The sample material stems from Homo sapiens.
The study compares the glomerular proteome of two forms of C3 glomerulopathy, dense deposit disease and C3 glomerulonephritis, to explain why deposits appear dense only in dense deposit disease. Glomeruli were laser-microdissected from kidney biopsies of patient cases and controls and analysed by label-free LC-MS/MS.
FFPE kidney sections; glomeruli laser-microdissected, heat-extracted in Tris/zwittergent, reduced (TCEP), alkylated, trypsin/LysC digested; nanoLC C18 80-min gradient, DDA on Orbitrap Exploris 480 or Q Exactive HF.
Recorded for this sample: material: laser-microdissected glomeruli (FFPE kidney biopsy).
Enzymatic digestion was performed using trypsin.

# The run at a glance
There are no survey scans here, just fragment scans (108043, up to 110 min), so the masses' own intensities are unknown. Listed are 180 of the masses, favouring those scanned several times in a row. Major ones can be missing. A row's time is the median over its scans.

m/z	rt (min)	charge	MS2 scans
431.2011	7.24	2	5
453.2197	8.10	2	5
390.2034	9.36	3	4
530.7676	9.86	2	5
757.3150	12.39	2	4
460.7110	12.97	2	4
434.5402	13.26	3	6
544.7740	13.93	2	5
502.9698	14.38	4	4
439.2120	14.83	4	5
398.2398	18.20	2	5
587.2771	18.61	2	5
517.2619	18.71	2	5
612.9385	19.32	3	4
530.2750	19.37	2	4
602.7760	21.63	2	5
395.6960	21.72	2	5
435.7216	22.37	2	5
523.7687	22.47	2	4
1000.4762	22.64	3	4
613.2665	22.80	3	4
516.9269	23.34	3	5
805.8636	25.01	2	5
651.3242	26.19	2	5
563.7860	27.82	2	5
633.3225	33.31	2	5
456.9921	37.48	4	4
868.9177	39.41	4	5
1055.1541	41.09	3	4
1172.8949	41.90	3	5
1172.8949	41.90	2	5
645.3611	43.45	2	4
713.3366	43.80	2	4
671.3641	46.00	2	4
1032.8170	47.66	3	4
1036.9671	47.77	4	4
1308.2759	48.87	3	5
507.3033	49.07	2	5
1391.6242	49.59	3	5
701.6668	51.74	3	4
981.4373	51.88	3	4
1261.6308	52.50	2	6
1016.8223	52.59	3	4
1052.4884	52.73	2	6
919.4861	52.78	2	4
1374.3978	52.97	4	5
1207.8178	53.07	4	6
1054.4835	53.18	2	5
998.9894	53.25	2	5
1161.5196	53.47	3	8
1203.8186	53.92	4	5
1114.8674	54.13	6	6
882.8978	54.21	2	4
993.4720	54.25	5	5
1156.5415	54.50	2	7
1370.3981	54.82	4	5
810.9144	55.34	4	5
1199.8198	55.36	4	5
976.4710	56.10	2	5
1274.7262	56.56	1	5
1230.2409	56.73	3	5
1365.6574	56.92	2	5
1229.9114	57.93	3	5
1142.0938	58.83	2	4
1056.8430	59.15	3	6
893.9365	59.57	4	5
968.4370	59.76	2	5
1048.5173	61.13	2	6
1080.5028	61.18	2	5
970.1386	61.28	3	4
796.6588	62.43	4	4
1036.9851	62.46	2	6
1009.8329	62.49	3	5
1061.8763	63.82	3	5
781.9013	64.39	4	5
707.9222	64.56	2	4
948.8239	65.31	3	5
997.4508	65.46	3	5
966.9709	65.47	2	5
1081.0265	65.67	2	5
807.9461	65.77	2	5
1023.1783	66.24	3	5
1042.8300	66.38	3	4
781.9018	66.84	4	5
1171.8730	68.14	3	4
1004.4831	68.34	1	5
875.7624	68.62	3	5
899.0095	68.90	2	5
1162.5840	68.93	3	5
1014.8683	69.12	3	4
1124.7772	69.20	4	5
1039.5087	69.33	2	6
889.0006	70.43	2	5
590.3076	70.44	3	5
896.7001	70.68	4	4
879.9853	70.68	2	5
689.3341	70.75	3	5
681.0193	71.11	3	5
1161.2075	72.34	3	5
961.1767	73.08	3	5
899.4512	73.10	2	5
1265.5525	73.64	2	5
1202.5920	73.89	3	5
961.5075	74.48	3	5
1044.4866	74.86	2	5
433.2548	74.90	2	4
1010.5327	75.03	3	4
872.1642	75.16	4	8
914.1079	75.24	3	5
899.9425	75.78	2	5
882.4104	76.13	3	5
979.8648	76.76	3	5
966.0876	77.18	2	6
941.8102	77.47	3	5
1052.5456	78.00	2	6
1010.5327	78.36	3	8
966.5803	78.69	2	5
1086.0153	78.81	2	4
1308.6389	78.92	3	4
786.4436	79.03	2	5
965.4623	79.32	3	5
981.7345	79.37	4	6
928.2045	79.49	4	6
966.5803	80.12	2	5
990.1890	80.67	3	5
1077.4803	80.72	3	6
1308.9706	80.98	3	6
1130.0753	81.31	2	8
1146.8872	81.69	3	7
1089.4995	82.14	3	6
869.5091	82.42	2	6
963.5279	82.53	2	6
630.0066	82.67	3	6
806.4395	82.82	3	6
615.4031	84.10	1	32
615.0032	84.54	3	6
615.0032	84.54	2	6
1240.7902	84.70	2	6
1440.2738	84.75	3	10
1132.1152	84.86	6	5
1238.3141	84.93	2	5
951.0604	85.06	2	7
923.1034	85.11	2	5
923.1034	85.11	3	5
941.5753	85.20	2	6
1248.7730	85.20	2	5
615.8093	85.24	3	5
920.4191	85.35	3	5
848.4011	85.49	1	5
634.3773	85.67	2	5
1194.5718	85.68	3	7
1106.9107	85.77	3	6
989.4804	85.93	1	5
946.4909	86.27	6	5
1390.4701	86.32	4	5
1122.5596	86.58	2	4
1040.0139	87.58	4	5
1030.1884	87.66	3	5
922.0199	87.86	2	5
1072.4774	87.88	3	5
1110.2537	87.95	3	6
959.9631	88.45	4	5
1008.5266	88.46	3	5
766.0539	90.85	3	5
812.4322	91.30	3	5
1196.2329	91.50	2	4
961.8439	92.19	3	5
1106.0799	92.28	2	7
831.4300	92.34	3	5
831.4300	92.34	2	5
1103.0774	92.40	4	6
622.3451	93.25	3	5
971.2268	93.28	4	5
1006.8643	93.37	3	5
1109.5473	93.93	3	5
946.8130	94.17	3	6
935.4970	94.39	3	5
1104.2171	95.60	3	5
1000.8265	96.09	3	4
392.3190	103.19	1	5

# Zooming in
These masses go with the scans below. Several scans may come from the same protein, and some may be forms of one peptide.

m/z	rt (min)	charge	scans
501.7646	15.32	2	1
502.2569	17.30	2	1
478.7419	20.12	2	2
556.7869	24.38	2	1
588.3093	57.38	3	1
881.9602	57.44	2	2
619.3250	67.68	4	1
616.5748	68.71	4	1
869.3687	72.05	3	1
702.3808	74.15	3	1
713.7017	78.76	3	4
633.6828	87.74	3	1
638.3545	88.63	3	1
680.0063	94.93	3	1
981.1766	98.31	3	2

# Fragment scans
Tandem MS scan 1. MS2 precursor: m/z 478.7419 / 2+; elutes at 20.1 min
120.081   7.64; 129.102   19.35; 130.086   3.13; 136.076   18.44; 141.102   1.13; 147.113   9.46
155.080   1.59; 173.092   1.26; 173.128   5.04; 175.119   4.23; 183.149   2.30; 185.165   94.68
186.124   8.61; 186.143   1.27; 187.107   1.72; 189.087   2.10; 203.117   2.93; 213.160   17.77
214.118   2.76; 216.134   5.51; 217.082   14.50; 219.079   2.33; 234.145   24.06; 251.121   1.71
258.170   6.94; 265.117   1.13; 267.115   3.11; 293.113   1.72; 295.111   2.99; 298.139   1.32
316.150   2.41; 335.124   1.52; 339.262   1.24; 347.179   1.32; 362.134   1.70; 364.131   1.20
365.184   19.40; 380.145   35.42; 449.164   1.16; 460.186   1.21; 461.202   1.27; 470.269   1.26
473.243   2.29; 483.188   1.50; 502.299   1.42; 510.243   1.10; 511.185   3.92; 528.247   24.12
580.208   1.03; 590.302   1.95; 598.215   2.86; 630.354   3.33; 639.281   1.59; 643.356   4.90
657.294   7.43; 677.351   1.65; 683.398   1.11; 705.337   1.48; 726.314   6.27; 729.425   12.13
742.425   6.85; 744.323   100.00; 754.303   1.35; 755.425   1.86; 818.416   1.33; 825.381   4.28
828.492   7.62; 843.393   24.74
Peptide call: LVSEYMSK
Confidence: confident
Source protein: Alcohol dehydrogenase class-3 (ADH5, P11766)
Peak annotations:
  129.10 y1-H2O
  130.09 y1-NH3
  136.08 immonium Y
  147.11 y1
  185.17 a2
  187.11 int(VS)
  189.09 int(SE-CO)
  213.16 b2
  216.13 y2-H2O
  217.08 int(SE)
  219.08 int(MS)
  234.15 y2
  265.12 int(EY-CO)
  267.12 int(YM-CO)
  293.11 int(EY)
  295.11 int(YM)
  298.14 int(VSE-H2O)
  316.15 int(VSE)
  362.13 int(SEY-H2O)
  365.18 y3
  380.15 int(SEY)
  510.24 y4-H2O
  511.19 int(SEYM)
  528.25 y4
  639.28 y5-H2O
  657.29 y5
  726.31 y6-H2O
  744.32 y6
  825.38 y7-H2O
  843.39 y7

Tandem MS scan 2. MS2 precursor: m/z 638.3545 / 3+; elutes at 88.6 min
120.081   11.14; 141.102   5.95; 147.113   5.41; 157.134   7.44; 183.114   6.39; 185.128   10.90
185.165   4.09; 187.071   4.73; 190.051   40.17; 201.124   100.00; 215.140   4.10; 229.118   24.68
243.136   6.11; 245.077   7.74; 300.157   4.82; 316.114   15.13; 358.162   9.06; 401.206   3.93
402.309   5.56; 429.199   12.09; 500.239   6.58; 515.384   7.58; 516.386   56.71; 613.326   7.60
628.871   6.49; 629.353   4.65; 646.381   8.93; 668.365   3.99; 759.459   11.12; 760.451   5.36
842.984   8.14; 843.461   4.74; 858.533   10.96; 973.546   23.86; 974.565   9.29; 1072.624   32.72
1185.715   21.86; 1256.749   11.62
Peptide call: DLADELALVDVIEDK(+14.02)LK
Confidence: probable
Source protein: L-lactate dehydrogenase A chain (LDHA, P00338)
Peak annotations:
  147.11 y1
  157.13 int(LA-CO)
  185.13 int(LA)
  187.07 int(AD)
  201.12 a2
  215.14 int(EL-CO)
  229.12 b2
  243.14 int(EL)
  245.08 int(DE)
  300.16 b3
  316.11 int(ADE)
  358.16 int(DEL)
  402.31 y3
  429.20 int(LADE)
  628.87 y11++
  629.35 y5-NH3
  646.38 y5
  759.46 y6
  842.98 y15++
  858.53 y7
  973.55 y8
  1072.62 y9
  1185.72 y10
  1256.75 y11

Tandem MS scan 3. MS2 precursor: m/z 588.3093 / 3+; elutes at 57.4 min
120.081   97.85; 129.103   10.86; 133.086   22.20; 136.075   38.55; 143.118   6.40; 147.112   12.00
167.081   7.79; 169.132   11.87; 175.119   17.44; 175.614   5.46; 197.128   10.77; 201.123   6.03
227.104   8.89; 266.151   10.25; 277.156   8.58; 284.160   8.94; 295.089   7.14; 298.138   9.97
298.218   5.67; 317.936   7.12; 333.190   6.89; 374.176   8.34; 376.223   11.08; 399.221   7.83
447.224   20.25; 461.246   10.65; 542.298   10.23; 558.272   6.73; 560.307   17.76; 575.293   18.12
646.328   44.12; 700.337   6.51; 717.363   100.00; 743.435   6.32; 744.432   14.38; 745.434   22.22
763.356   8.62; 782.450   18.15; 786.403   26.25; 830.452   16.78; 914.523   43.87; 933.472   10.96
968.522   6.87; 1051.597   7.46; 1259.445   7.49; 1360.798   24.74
Peptide call: PSVYIPEFIAANQSAR
Confidence: confident
Source protein: Inositol-3-phosphate synthase 1 (ISYNA1, Q9NPH2)
Peak annotations:
  120.08 immonium F
  136.08 immonium Y
  167.08 b2-H2O
  175.12 y1
  227.10 int(PE)
  266.15 b3-H2O
  277.16 int(YI)
  284.16 b3
  333.19 y3
  376.22 int(VYI)
  447.22 b4
  461.25 y4
  542.30 b5-H2O
  560.31 b5
  575.29 y5
  646.33 y6
  700.34 y7-NH3
  717.36 y7
  786.40 b7
  830.45 y8
  933.47 b8

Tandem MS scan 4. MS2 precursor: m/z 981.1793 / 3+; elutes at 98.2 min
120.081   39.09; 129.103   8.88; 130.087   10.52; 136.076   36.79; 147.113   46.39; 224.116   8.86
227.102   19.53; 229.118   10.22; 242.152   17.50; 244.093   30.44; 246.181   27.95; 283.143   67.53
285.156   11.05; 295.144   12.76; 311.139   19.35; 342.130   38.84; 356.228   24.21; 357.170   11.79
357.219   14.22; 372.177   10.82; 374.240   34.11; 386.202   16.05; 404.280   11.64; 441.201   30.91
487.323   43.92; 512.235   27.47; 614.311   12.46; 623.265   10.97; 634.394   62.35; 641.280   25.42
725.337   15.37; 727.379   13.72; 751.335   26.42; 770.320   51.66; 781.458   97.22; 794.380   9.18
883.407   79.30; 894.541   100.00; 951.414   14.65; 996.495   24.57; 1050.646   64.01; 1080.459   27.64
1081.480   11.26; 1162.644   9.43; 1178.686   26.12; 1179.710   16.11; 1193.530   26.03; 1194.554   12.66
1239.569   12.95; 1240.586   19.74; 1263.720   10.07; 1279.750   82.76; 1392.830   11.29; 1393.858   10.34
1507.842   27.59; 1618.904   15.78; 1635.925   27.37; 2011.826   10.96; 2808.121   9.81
Peptide call: FYPEDVAEELIQDITQK(+27.99)LFFLQVK
Confidence: probable
Source protein: Ezrin (EZR, P15311)
Peak annotations:
  120.08 immonium F
  129.10 y1-H2O
  130.09 y1-NH3
  136.08 immonium Y
  147.11 y1
  227.10 int(PE)
  229.12 int(DI)
  242.15 int(IQ)
  244.09 int(QD)
  246.18 y2
  283.14 a2
  285.16 int(QK(+27.99))
  295.14 int(FF)
  311.14 b2
  342.13 int(PED)
  356.23 y3-H2O
  357.22 y3-NH3
  372.18 int(EEL)
  374.24 y3
  386.20 int(TQK(+27.99))
  441.20 int(PEDV)
  487.32 y4
  512.24 int(PEDVA)
  634.39 y5
  641.28 int(PEDVAE)
  751.34 b6
  781.46 y6
  894.54 y7
  951.41 b8
  1050.65 y8
  1080.46 b9
  1178.69 y9
  1193.53 b10
  1279.75 y10
  1392.83 y11
  1507.84 y12
  1618.90 y13-NH3
  1635.93 y13

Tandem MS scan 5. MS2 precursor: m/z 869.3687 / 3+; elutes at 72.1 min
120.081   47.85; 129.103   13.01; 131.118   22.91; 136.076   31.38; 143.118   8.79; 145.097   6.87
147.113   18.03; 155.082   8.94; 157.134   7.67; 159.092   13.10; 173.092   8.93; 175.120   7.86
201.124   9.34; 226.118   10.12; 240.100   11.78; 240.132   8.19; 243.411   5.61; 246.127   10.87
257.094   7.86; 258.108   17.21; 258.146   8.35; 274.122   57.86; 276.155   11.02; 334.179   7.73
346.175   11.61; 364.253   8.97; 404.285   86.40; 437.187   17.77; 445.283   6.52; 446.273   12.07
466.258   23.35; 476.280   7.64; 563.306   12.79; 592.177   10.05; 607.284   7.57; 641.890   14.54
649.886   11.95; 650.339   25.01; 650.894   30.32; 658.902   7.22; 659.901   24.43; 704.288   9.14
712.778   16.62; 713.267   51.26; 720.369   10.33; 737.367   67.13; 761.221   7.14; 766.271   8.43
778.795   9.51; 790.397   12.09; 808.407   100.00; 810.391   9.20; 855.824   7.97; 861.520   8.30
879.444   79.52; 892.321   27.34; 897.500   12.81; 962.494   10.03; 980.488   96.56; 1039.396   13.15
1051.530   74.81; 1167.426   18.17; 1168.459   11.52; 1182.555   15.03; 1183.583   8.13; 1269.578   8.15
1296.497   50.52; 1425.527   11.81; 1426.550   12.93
Peptide call: unassigned

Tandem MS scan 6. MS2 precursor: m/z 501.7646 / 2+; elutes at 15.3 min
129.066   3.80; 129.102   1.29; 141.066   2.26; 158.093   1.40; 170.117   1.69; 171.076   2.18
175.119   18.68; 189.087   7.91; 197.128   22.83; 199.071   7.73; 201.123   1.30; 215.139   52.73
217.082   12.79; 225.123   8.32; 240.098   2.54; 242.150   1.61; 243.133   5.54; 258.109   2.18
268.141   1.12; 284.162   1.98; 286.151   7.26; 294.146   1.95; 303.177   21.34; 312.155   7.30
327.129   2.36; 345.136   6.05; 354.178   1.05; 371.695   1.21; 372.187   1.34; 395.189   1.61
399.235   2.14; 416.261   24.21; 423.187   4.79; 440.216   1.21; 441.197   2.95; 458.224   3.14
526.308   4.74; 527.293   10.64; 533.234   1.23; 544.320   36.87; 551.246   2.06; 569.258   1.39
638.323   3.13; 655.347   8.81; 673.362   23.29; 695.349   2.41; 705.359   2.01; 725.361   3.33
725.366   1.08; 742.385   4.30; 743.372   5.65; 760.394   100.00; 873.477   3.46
Peptide call: ELSEQIQR
Confidence: confident
Source protein: Ezrin (EZR, P15311)
Peak annotations:
  158.09 y1-NH3
  175.12 y1
  189.09 int(SE-CO)
  199.07 int(SE-H2O)
  201.12 int(LS)
  215.14 a2
  217.08 int(SE)
  225.12 b2-H2O
  240.10 int(EQ-H2O)
  242.15 int(QI)
  243.13 b2
  258.11 int(EQ)
  286.15 y2-NH3
  303.18 y2
  312.16 b3-H2O
  371.70 y6-H2O++
  372.19 y6-NH3++
  399.24 y3-NH3
  416.26 y3
  441.20 b4-H2O
  458.22 int(LSEQ)
  526.31 y4-H2O
  527.29 y4-NH3
  544.32 y4
  569.26 b5-H2O
  655.35 y5-H2O
  673.36 y5
  742.39 y6-H2O
  743.37 y6-NH3
  760.39 y6
  873.48 y7

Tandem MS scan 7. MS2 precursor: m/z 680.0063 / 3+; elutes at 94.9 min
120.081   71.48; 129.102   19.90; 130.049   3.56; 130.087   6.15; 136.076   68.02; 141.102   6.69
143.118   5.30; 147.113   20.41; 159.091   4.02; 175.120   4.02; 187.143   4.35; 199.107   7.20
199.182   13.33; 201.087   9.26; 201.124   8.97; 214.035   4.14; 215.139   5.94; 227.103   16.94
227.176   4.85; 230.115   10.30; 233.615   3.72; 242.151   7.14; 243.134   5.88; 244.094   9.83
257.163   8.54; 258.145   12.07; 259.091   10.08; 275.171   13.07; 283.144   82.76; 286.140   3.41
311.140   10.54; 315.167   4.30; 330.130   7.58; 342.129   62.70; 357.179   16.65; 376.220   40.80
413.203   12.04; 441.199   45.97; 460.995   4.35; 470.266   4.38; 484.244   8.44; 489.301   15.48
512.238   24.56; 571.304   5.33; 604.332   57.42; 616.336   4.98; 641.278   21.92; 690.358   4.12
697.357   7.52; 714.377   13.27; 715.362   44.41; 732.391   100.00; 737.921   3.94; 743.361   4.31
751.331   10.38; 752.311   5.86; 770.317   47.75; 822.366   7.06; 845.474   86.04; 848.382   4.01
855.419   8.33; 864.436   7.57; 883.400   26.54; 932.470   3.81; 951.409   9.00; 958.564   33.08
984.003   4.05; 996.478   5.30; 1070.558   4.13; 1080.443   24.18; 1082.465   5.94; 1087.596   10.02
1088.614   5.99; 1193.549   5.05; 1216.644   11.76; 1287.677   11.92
Relative to scan 4, this peptide measures about 903.52 Da lighter. The peaks in common include that scan's b2, b6, b8, b9, b10 and y1. Shifted by that mass: that scan's y9 to 275.17 (y2 here), y10 to 376.22 (y3 here), y11 to 489.30 (y4 here), y12 to 604.33 (y5 here), y13 to 732.39 (y6 here).
Peptide call: FYPEDVAEELIQDITQK
Confidence: confident
Source protein: Ezrin (EZR, P15311)
Peak annotations:
  120.08 immonium F
  129.10 y1-H2O
  130.09 y1-NH3
  136.08 immonium Y
  147.11 y1
  187.14 int(IT-CO)
  199.11 int(PE-CO)
  199.18 int(LI-CO)
  201.09 int(AE)
  215.14 int(IT)
  227.10 int(PE)
  227.18 int(LI)
  230.12 int(TQ)
  242.15 int(IQ)
  243.13 int(EL)
  244.09 int(QD)
  257.16 y2-H2O
  258.15 y2-NH3
  259.09 int(EE)
  275.17 y2
  283.14 a2
  286.14 int(DVA)
  311.14 b2
  330.13 int(AEE)
  342.13 int(PED)
  357.18 int(IQD)
  376.22 y3
  441.20 int(PEDV)
  489.30 y4
  512.24 int(PEDVA)
  604.33 y5
  641.28 int(PEDVAE)
  714.38 y6-H2O
  715.36 y6-NH3
  732.39 y6
  751.33 b6
  822.37 b7
  845.47 y7
  864.44 y15++
  951.41 b8
  958.56 y8
  1080.44 b9
  1087.60 y9
  1193.55 b10
  1216.64 y10
  1287.68 y11

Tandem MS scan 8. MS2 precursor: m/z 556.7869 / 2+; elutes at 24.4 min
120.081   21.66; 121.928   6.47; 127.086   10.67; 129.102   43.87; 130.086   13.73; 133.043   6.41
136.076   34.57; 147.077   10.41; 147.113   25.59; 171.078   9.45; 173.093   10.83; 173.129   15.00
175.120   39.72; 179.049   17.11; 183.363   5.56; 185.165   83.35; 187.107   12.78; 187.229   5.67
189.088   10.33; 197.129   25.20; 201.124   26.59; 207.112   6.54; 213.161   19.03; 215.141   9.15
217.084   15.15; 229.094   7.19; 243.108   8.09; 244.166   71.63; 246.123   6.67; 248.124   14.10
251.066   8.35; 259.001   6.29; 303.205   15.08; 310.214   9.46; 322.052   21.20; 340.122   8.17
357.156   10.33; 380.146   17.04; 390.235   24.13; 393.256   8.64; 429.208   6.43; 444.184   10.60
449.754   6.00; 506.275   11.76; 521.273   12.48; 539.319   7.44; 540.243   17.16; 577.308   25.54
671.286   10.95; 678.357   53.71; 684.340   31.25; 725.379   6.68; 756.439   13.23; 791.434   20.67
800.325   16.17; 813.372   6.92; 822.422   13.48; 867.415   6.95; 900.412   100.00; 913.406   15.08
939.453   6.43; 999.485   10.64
Compared with scan 1, this peptide measures about 156.09 Da heavier. Shared peaks include that scan's b2 and y1. Moved by the same mass: that scan's y2 to 390.24 (y3 here), y3 to 521.27 (y4 here), y4 to 684.34 (y5 here), y5 to 813.37 (y6 here), y6 to 900.41 (y7 here).
Peptide call: LVSEYMSK(+27.99)K
Confidence: probable
Source protein: Alcohol dehydrogenase class-3 (ADH5, P11766)
Peak annotations:
  129.10 y1-H2O
  130.09 y1-NH3
  136.08 immonium Y
  147.11 y1
  185.17 a2
  213.16 b2
  303.21 y2
  380.15 int(SEY)
  390.24 y3
  521.27 y4
  684.34 y5
  813.37 y6
  900.41 y7
  999.49 y8

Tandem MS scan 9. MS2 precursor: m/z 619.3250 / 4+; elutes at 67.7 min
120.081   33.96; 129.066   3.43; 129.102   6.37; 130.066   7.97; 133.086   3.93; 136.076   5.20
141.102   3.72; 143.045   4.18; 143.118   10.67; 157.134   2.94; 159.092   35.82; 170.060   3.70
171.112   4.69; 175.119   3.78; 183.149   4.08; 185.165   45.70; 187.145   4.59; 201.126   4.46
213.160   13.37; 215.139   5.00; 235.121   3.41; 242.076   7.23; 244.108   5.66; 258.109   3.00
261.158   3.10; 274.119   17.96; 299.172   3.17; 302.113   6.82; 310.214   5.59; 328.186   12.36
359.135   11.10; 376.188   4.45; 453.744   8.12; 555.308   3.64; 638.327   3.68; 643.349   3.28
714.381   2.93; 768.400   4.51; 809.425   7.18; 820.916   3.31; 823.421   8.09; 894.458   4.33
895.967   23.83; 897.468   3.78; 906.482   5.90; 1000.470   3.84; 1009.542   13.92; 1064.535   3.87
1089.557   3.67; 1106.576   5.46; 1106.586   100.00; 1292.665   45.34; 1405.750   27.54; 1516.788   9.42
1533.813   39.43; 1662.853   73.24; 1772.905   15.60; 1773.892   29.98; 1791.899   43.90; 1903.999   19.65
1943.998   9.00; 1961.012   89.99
Peptide call: VLDWGLQEQLWPHMEALRPR
Confidence: confident
Source protein: Inositol-3-phosphate synthase 1 (ISYNA1, Q9NPH2)
Peak annotations:
  143.12 int(GL-CO)
  159.09 immonium W
  171.11 int(GL)
  175.12 y1
  185.17 a2
  213.16 b2
  235.12 int(PH)
  244.11 int(WG)
  258.11 int(QE)
  274.12 int(DW-CO)
  299.17 int(GLQ)
  302.11 int(DW)
  328.19 b3
  359.14 int(DWG)
  638.33 y10-NH3++
  823.42 y13-NH3++
  895.97 y14++
  1009.54 y8
  1089.56 y9-NH3
  1106.59 y9
  1292.67 y10
  1405.75 y11
  1516.79 y12-NH3
  1533.81 y12
  1662.85 y13
  1772.91 y14-H2O
  1773.89 y14-NH3
  1904.00 y15
  1944.00 y16-NH3
  1961.01 y16

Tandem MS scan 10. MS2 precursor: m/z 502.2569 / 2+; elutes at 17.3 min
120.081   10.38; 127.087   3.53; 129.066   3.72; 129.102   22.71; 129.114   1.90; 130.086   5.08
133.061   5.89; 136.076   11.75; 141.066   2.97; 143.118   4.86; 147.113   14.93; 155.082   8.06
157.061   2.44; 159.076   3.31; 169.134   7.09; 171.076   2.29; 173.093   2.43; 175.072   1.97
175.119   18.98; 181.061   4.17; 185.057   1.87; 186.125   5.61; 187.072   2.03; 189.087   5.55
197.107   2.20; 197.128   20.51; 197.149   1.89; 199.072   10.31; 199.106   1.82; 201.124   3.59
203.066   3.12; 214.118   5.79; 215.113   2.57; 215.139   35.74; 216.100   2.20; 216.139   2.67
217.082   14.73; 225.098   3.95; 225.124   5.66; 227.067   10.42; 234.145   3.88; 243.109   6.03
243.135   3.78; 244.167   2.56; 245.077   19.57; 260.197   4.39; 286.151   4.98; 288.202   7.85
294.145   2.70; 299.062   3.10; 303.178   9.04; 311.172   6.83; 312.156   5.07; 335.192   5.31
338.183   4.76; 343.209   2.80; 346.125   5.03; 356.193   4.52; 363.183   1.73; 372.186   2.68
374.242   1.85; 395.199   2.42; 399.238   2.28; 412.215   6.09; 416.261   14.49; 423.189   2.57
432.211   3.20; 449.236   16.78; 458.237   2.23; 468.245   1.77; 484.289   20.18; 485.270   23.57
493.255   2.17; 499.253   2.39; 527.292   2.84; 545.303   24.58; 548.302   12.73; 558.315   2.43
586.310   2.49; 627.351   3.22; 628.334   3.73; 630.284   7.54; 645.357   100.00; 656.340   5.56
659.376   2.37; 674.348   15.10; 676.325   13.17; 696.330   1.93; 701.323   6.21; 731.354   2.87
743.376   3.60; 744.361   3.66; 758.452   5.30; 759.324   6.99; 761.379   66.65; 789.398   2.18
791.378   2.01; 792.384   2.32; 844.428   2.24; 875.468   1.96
Against scan 6, this peptide measures about 0.98 Da heavier. The peaks in common include scan 6's b2, y1, y2 and y3. Shifted by that mass: that scan's y4 to 545.30, y5 to 674.35, y6 to 761.38.
Peptide call: ELSEQ(+0.98)IQR
Confidence: confident
Source protein: Ezrin (EZR, P15311)
Peak annotations:
  129.11 immonium R
  175.12 y1
  215.14 a2
  225.12 b2-H2O
  243.14 b2
  286.15 y2-NH3
  303.18 y2
  312.16 b3-H2O
  346.13 int(SEQ(+0.98))
  372.19 y6-H2O++
  399.24 y3-NH3
  416.26 y3
  493.26 prec-H2O++
  527.29 y4-H2O
  545.30 y4
  656.34 y5-H2O
  674.35 y5
  761.38 y6

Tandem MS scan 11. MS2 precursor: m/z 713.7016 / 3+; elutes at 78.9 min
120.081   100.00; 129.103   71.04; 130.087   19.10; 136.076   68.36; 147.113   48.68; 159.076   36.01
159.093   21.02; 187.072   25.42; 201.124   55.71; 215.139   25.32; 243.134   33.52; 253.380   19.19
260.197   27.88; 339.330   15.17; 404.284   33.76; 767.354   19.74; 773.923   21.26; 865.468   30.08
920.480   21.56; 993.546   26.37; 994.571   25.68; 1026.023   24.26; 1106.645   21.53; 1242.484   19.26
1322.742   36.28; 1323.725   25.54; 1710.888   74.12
Peptide call: ADLEM(+15.99)QIESLKEELAYLK
Confidence: confident
Source protein: Keratin, type I cytoskeletal 14 (KRT14, P02533) (or a close relative), a common contaminant
Peak annotations:
  129.10 y1-H2O
  130.09 y1-NH3
  136.08 immonium Y
  147.11 y1
  159.08 a2
  187.07 b2
  201.12 int(SL)
  215.14 int(LE-CO)
  243.13 int(LE)
  260.20 y2
  773.92 y13-NH3++
  865.47 y7
  920.48 y15++
  1026.02 y17-NH3++
  1106.65 y9
  1710.89 y14

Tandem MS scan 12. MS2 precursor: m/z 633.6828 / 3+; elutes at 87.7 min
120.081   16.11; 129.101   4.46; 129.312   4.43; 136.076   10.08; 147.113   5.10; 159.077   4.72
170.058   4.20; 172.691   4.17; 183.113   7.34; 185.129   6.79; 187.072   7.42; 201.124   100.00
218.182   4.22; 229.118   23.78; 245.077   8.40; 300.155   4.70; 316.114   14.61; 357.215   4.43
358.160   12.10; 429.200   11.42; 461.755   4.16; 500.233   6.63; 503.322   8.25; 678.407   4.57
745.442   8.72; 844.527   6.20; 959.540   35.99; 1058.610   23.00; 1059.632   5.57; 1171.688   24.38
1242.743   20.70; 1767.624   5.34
Relative to scan 2, this peptide measures about 14.02 Da lighter. The peaks in common include that scan's b2, b3 and y1. Moved by the same mass: scan 2's y6 to 745.44, y7 to 844.53, y8 to 959.54, y9 to 1058.61, y10 to 1171.69.
Peptide call: DLADELALVDVIEDKLK
Confidence: confident
Source protein: L-lactate dehydrogenase A chain (LDHA, P00338)
Peak annotations:
  129.10 y1-H2O
  147.11 y1
  159.08 int(AD-CO)
  185.13 int(LA)
  187.07 int(AD)
  201.12 a2
  229.12 b2
  245.08 int(DE)
  300.16 b3
  316.11 int(ADE)
  357.22 int(DKL)
  358.16 int(DEL)
  429.20 int(LADE)
  503.32 y4
  678.41 y12++
  745.44 y6
  844.53 y7
  959.54 y8
  1058.61 y9
  1171.69 y10
  1242.74 y11

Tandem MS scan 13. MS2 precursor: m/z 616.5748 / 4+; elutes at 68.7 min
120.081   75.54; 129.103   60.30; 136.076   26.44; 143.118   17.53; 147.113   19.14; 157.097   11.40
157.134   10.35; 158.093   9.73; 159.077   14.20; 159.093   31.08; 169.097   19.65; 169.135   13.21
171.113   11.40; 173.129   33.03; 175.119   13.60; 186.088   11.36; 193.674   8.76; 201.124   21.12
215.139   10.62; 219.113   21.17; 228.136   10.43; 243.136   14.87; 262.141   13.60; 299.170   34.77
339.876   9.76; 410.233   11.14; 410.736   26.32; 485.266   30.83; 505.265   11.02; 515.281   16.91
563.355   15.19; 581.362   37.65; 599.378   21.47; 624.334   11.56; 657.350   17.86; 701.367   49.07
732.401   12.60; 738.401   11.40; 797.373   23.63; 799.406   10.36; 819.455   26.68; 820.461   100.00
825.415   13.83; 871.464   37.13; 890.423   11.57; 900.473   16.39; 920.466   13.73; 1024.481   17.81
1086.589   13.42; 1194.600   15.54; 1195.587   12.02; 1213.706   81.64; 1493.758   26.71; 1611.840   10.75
Peptide call: KGTDLWLGVDALGLNIYEKDDK
Confidence: confident
Source protein: Ezrin (EZR, P15311)
Peak annotations:
  129.10 y1-H2O
  136.08 immonium Y
  147.11 y1
  159.09 immonium W
  169.10 b2-NH3
  262.14 y2
  505.27 y4
  515.28 b5
  701.37 b6
  797.37 y6
  825.42 y15++
  871.46 b8
  1024.48 y8
  1194.60 y10
  1493.76 y13

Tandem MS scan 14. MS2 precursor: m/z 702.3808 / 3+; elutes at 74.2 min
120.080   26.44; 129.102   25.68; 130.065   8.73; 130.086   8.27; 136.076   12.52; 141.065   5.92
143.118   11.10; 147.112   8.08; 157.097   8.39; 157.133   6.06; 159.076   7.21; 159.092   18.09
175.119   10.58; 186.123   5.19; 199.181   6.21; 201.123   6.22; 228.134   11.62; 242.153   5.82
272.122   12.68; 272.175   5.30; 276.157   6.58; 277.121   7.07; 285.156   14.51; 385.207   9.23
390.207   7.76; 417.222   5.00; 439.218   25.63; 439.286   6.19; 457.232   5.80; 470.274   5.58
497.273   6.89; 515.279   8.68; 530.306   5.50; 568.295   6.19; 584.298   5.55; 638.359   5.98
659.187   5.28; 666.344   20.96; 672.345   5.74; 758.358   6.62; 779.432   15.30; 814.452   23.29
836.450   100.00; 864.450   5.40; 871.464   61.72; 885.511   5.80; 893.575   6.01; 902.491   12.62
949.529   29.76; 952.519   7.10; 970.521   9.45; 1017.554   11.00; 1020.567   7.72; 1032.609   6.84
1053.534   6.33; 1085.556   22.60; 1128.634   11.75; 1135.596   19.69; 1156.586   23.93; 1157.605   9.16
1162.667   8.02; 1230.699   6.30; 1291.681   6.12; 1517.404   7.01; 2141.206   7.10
Relative to scan 13, this peptide measures about 358.15 Da lighter. The peaks in common include that scan's b5, b8 and y1. Moved by the same mass: scan 13's y6 to 439.22 (y3 here), y8 to 666.34 (y5 here), y10 to 836.45 (y7 here), y13 to 1135.60 (y10 here).
Peptide call: KGTDLWLGVDALGLNIYEK
Confidence: confident
Source protein: Ezrin (EZR, P15311)
Peak annotations:
  129.10 y1-H2O
  130.09 y1-NH3
  136.08 immonium Y
  141.07 int(GT-H2O)
  147.11 y1
  157.10 int(GV)
  159.08 int(GT)
  159.09 immonium W
  186.12 b2
  228.13 int(LN)
  272.12 int(GVD)
  276.16 y2
  285.16 int(GLN)
  385.21 int(LGVD)
  439.22 y3
  470.27 int(LWLG)
  497.27 b5-H2O
  515.28 b5
  568.30 y10++
  666.34 y5
  779.43 y6
  814.45 b7
  836.45 y7
  871.46 b8
  949.53 y8
  952.52 b9-H2O
  970.52 b9
  1020.57 y9
  1085.56 b10
  1135.60 y10
  1156.59 b11
  1291.68 y12

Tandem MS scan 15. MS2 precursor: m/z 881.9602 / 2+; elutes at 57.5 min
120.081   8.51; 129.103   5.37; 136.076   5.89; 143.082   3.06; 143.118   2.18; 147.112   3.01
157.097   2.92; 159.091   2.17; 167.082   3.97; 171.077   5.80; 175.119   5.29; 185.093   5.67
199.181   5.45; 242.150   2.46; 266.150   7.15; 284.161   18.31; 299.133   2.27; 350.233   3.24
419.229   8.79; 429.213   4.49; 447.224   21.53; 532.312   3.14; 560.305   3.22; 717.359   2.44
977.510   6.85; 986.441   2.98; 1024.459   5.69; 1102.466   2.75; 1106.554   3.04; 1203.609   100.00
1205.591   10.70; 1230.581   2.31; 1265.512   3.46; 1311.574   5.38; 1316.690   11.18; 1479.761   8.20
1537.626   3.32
The same neutral mass as scan 3, at another charge and at about the same time. Recurring here: scan 3's b3, b4, b5, y1 and y7.
Peptide call: PSVYIPEFIAANQSAR
Confidence: confident
Source protein: Inositol-3-phosphate synthase 1 (ISYNA1, Q9NPH2)
Peak annotations:
  120.08 immonium F
  136.08 immonium Y
  143.08 int(AA)
  157.10 a2
  167.08 b2-H2O
  175.12 y1
  185.09 b2
  266.15 b3-H2O
  284.16 b3
  419.23 a4
  429.21 b4-H2O
  447.22 b4
  532.31 a5
  560.31 b5
  717.36 y7
  977.51 y9
  1106.55 y10
  1203.61 y11
  1316.69 y12
  1479.76 y13

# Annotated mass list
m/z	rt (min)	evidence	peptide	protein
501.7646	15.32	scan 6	ELSEQIQR	EZR
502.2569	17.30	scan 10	ELSEQ(+0.98)IQR	EZR
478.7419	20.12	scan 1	LVSEYMSK	ADH5
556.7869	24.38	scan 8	LVSEYMSK(+27.99)K	ADH5
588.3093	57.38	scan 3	PSVYIPEFIAANQSAR	ISYNA1
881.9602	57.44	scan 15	PSVYIPEFIAANQSAR	ISYNA1
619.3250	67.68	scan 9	VLDWGLQEQLWPHMEALRPR	ISYNA1
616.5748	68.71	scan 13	KGTDLWLGVDALGLNIYEKDDK	EZR
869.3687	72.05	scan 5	unknown	-
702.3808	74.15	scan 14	KGTDLWLGVDALGLNIYEK	EZR
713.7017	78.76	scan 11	ADLEM(+15.99)QIESLKEELAYLK	KRT14 (or a close relative), a contaminant
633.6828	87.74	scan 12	DLADELALVDVIEDKLK	LDHA
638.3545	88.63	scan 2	DLADELALVDVIEDK(+14.02)LK	LDHA
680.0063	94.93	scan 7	FYPEDVAEELIQDITQK	EZR
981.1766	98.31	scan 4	FYPEDVAEELIQDITQK(+27.99)LFFLQVK	EZR

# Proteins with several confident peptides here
- Scans 1 and 8: 2 peptides of Alcohol dehydrogenase class-3 (ADH5, P11766). These scans cover residues 331-339 of its 374 residues.
- Scans 3, 9 and 15: 2 peptides of Inositol-3-phosphate synthase 1 (ISYNA1, Q9NPH2). These scans cover residues 156-191 of its 558 residues.
- Scans 4, 6, 7, 10, 13 and 14: 5 peptides of Ezrin (EZR, P15311). These scans cover residues 84-107, 212-233 and 364-371 of its 586 residues.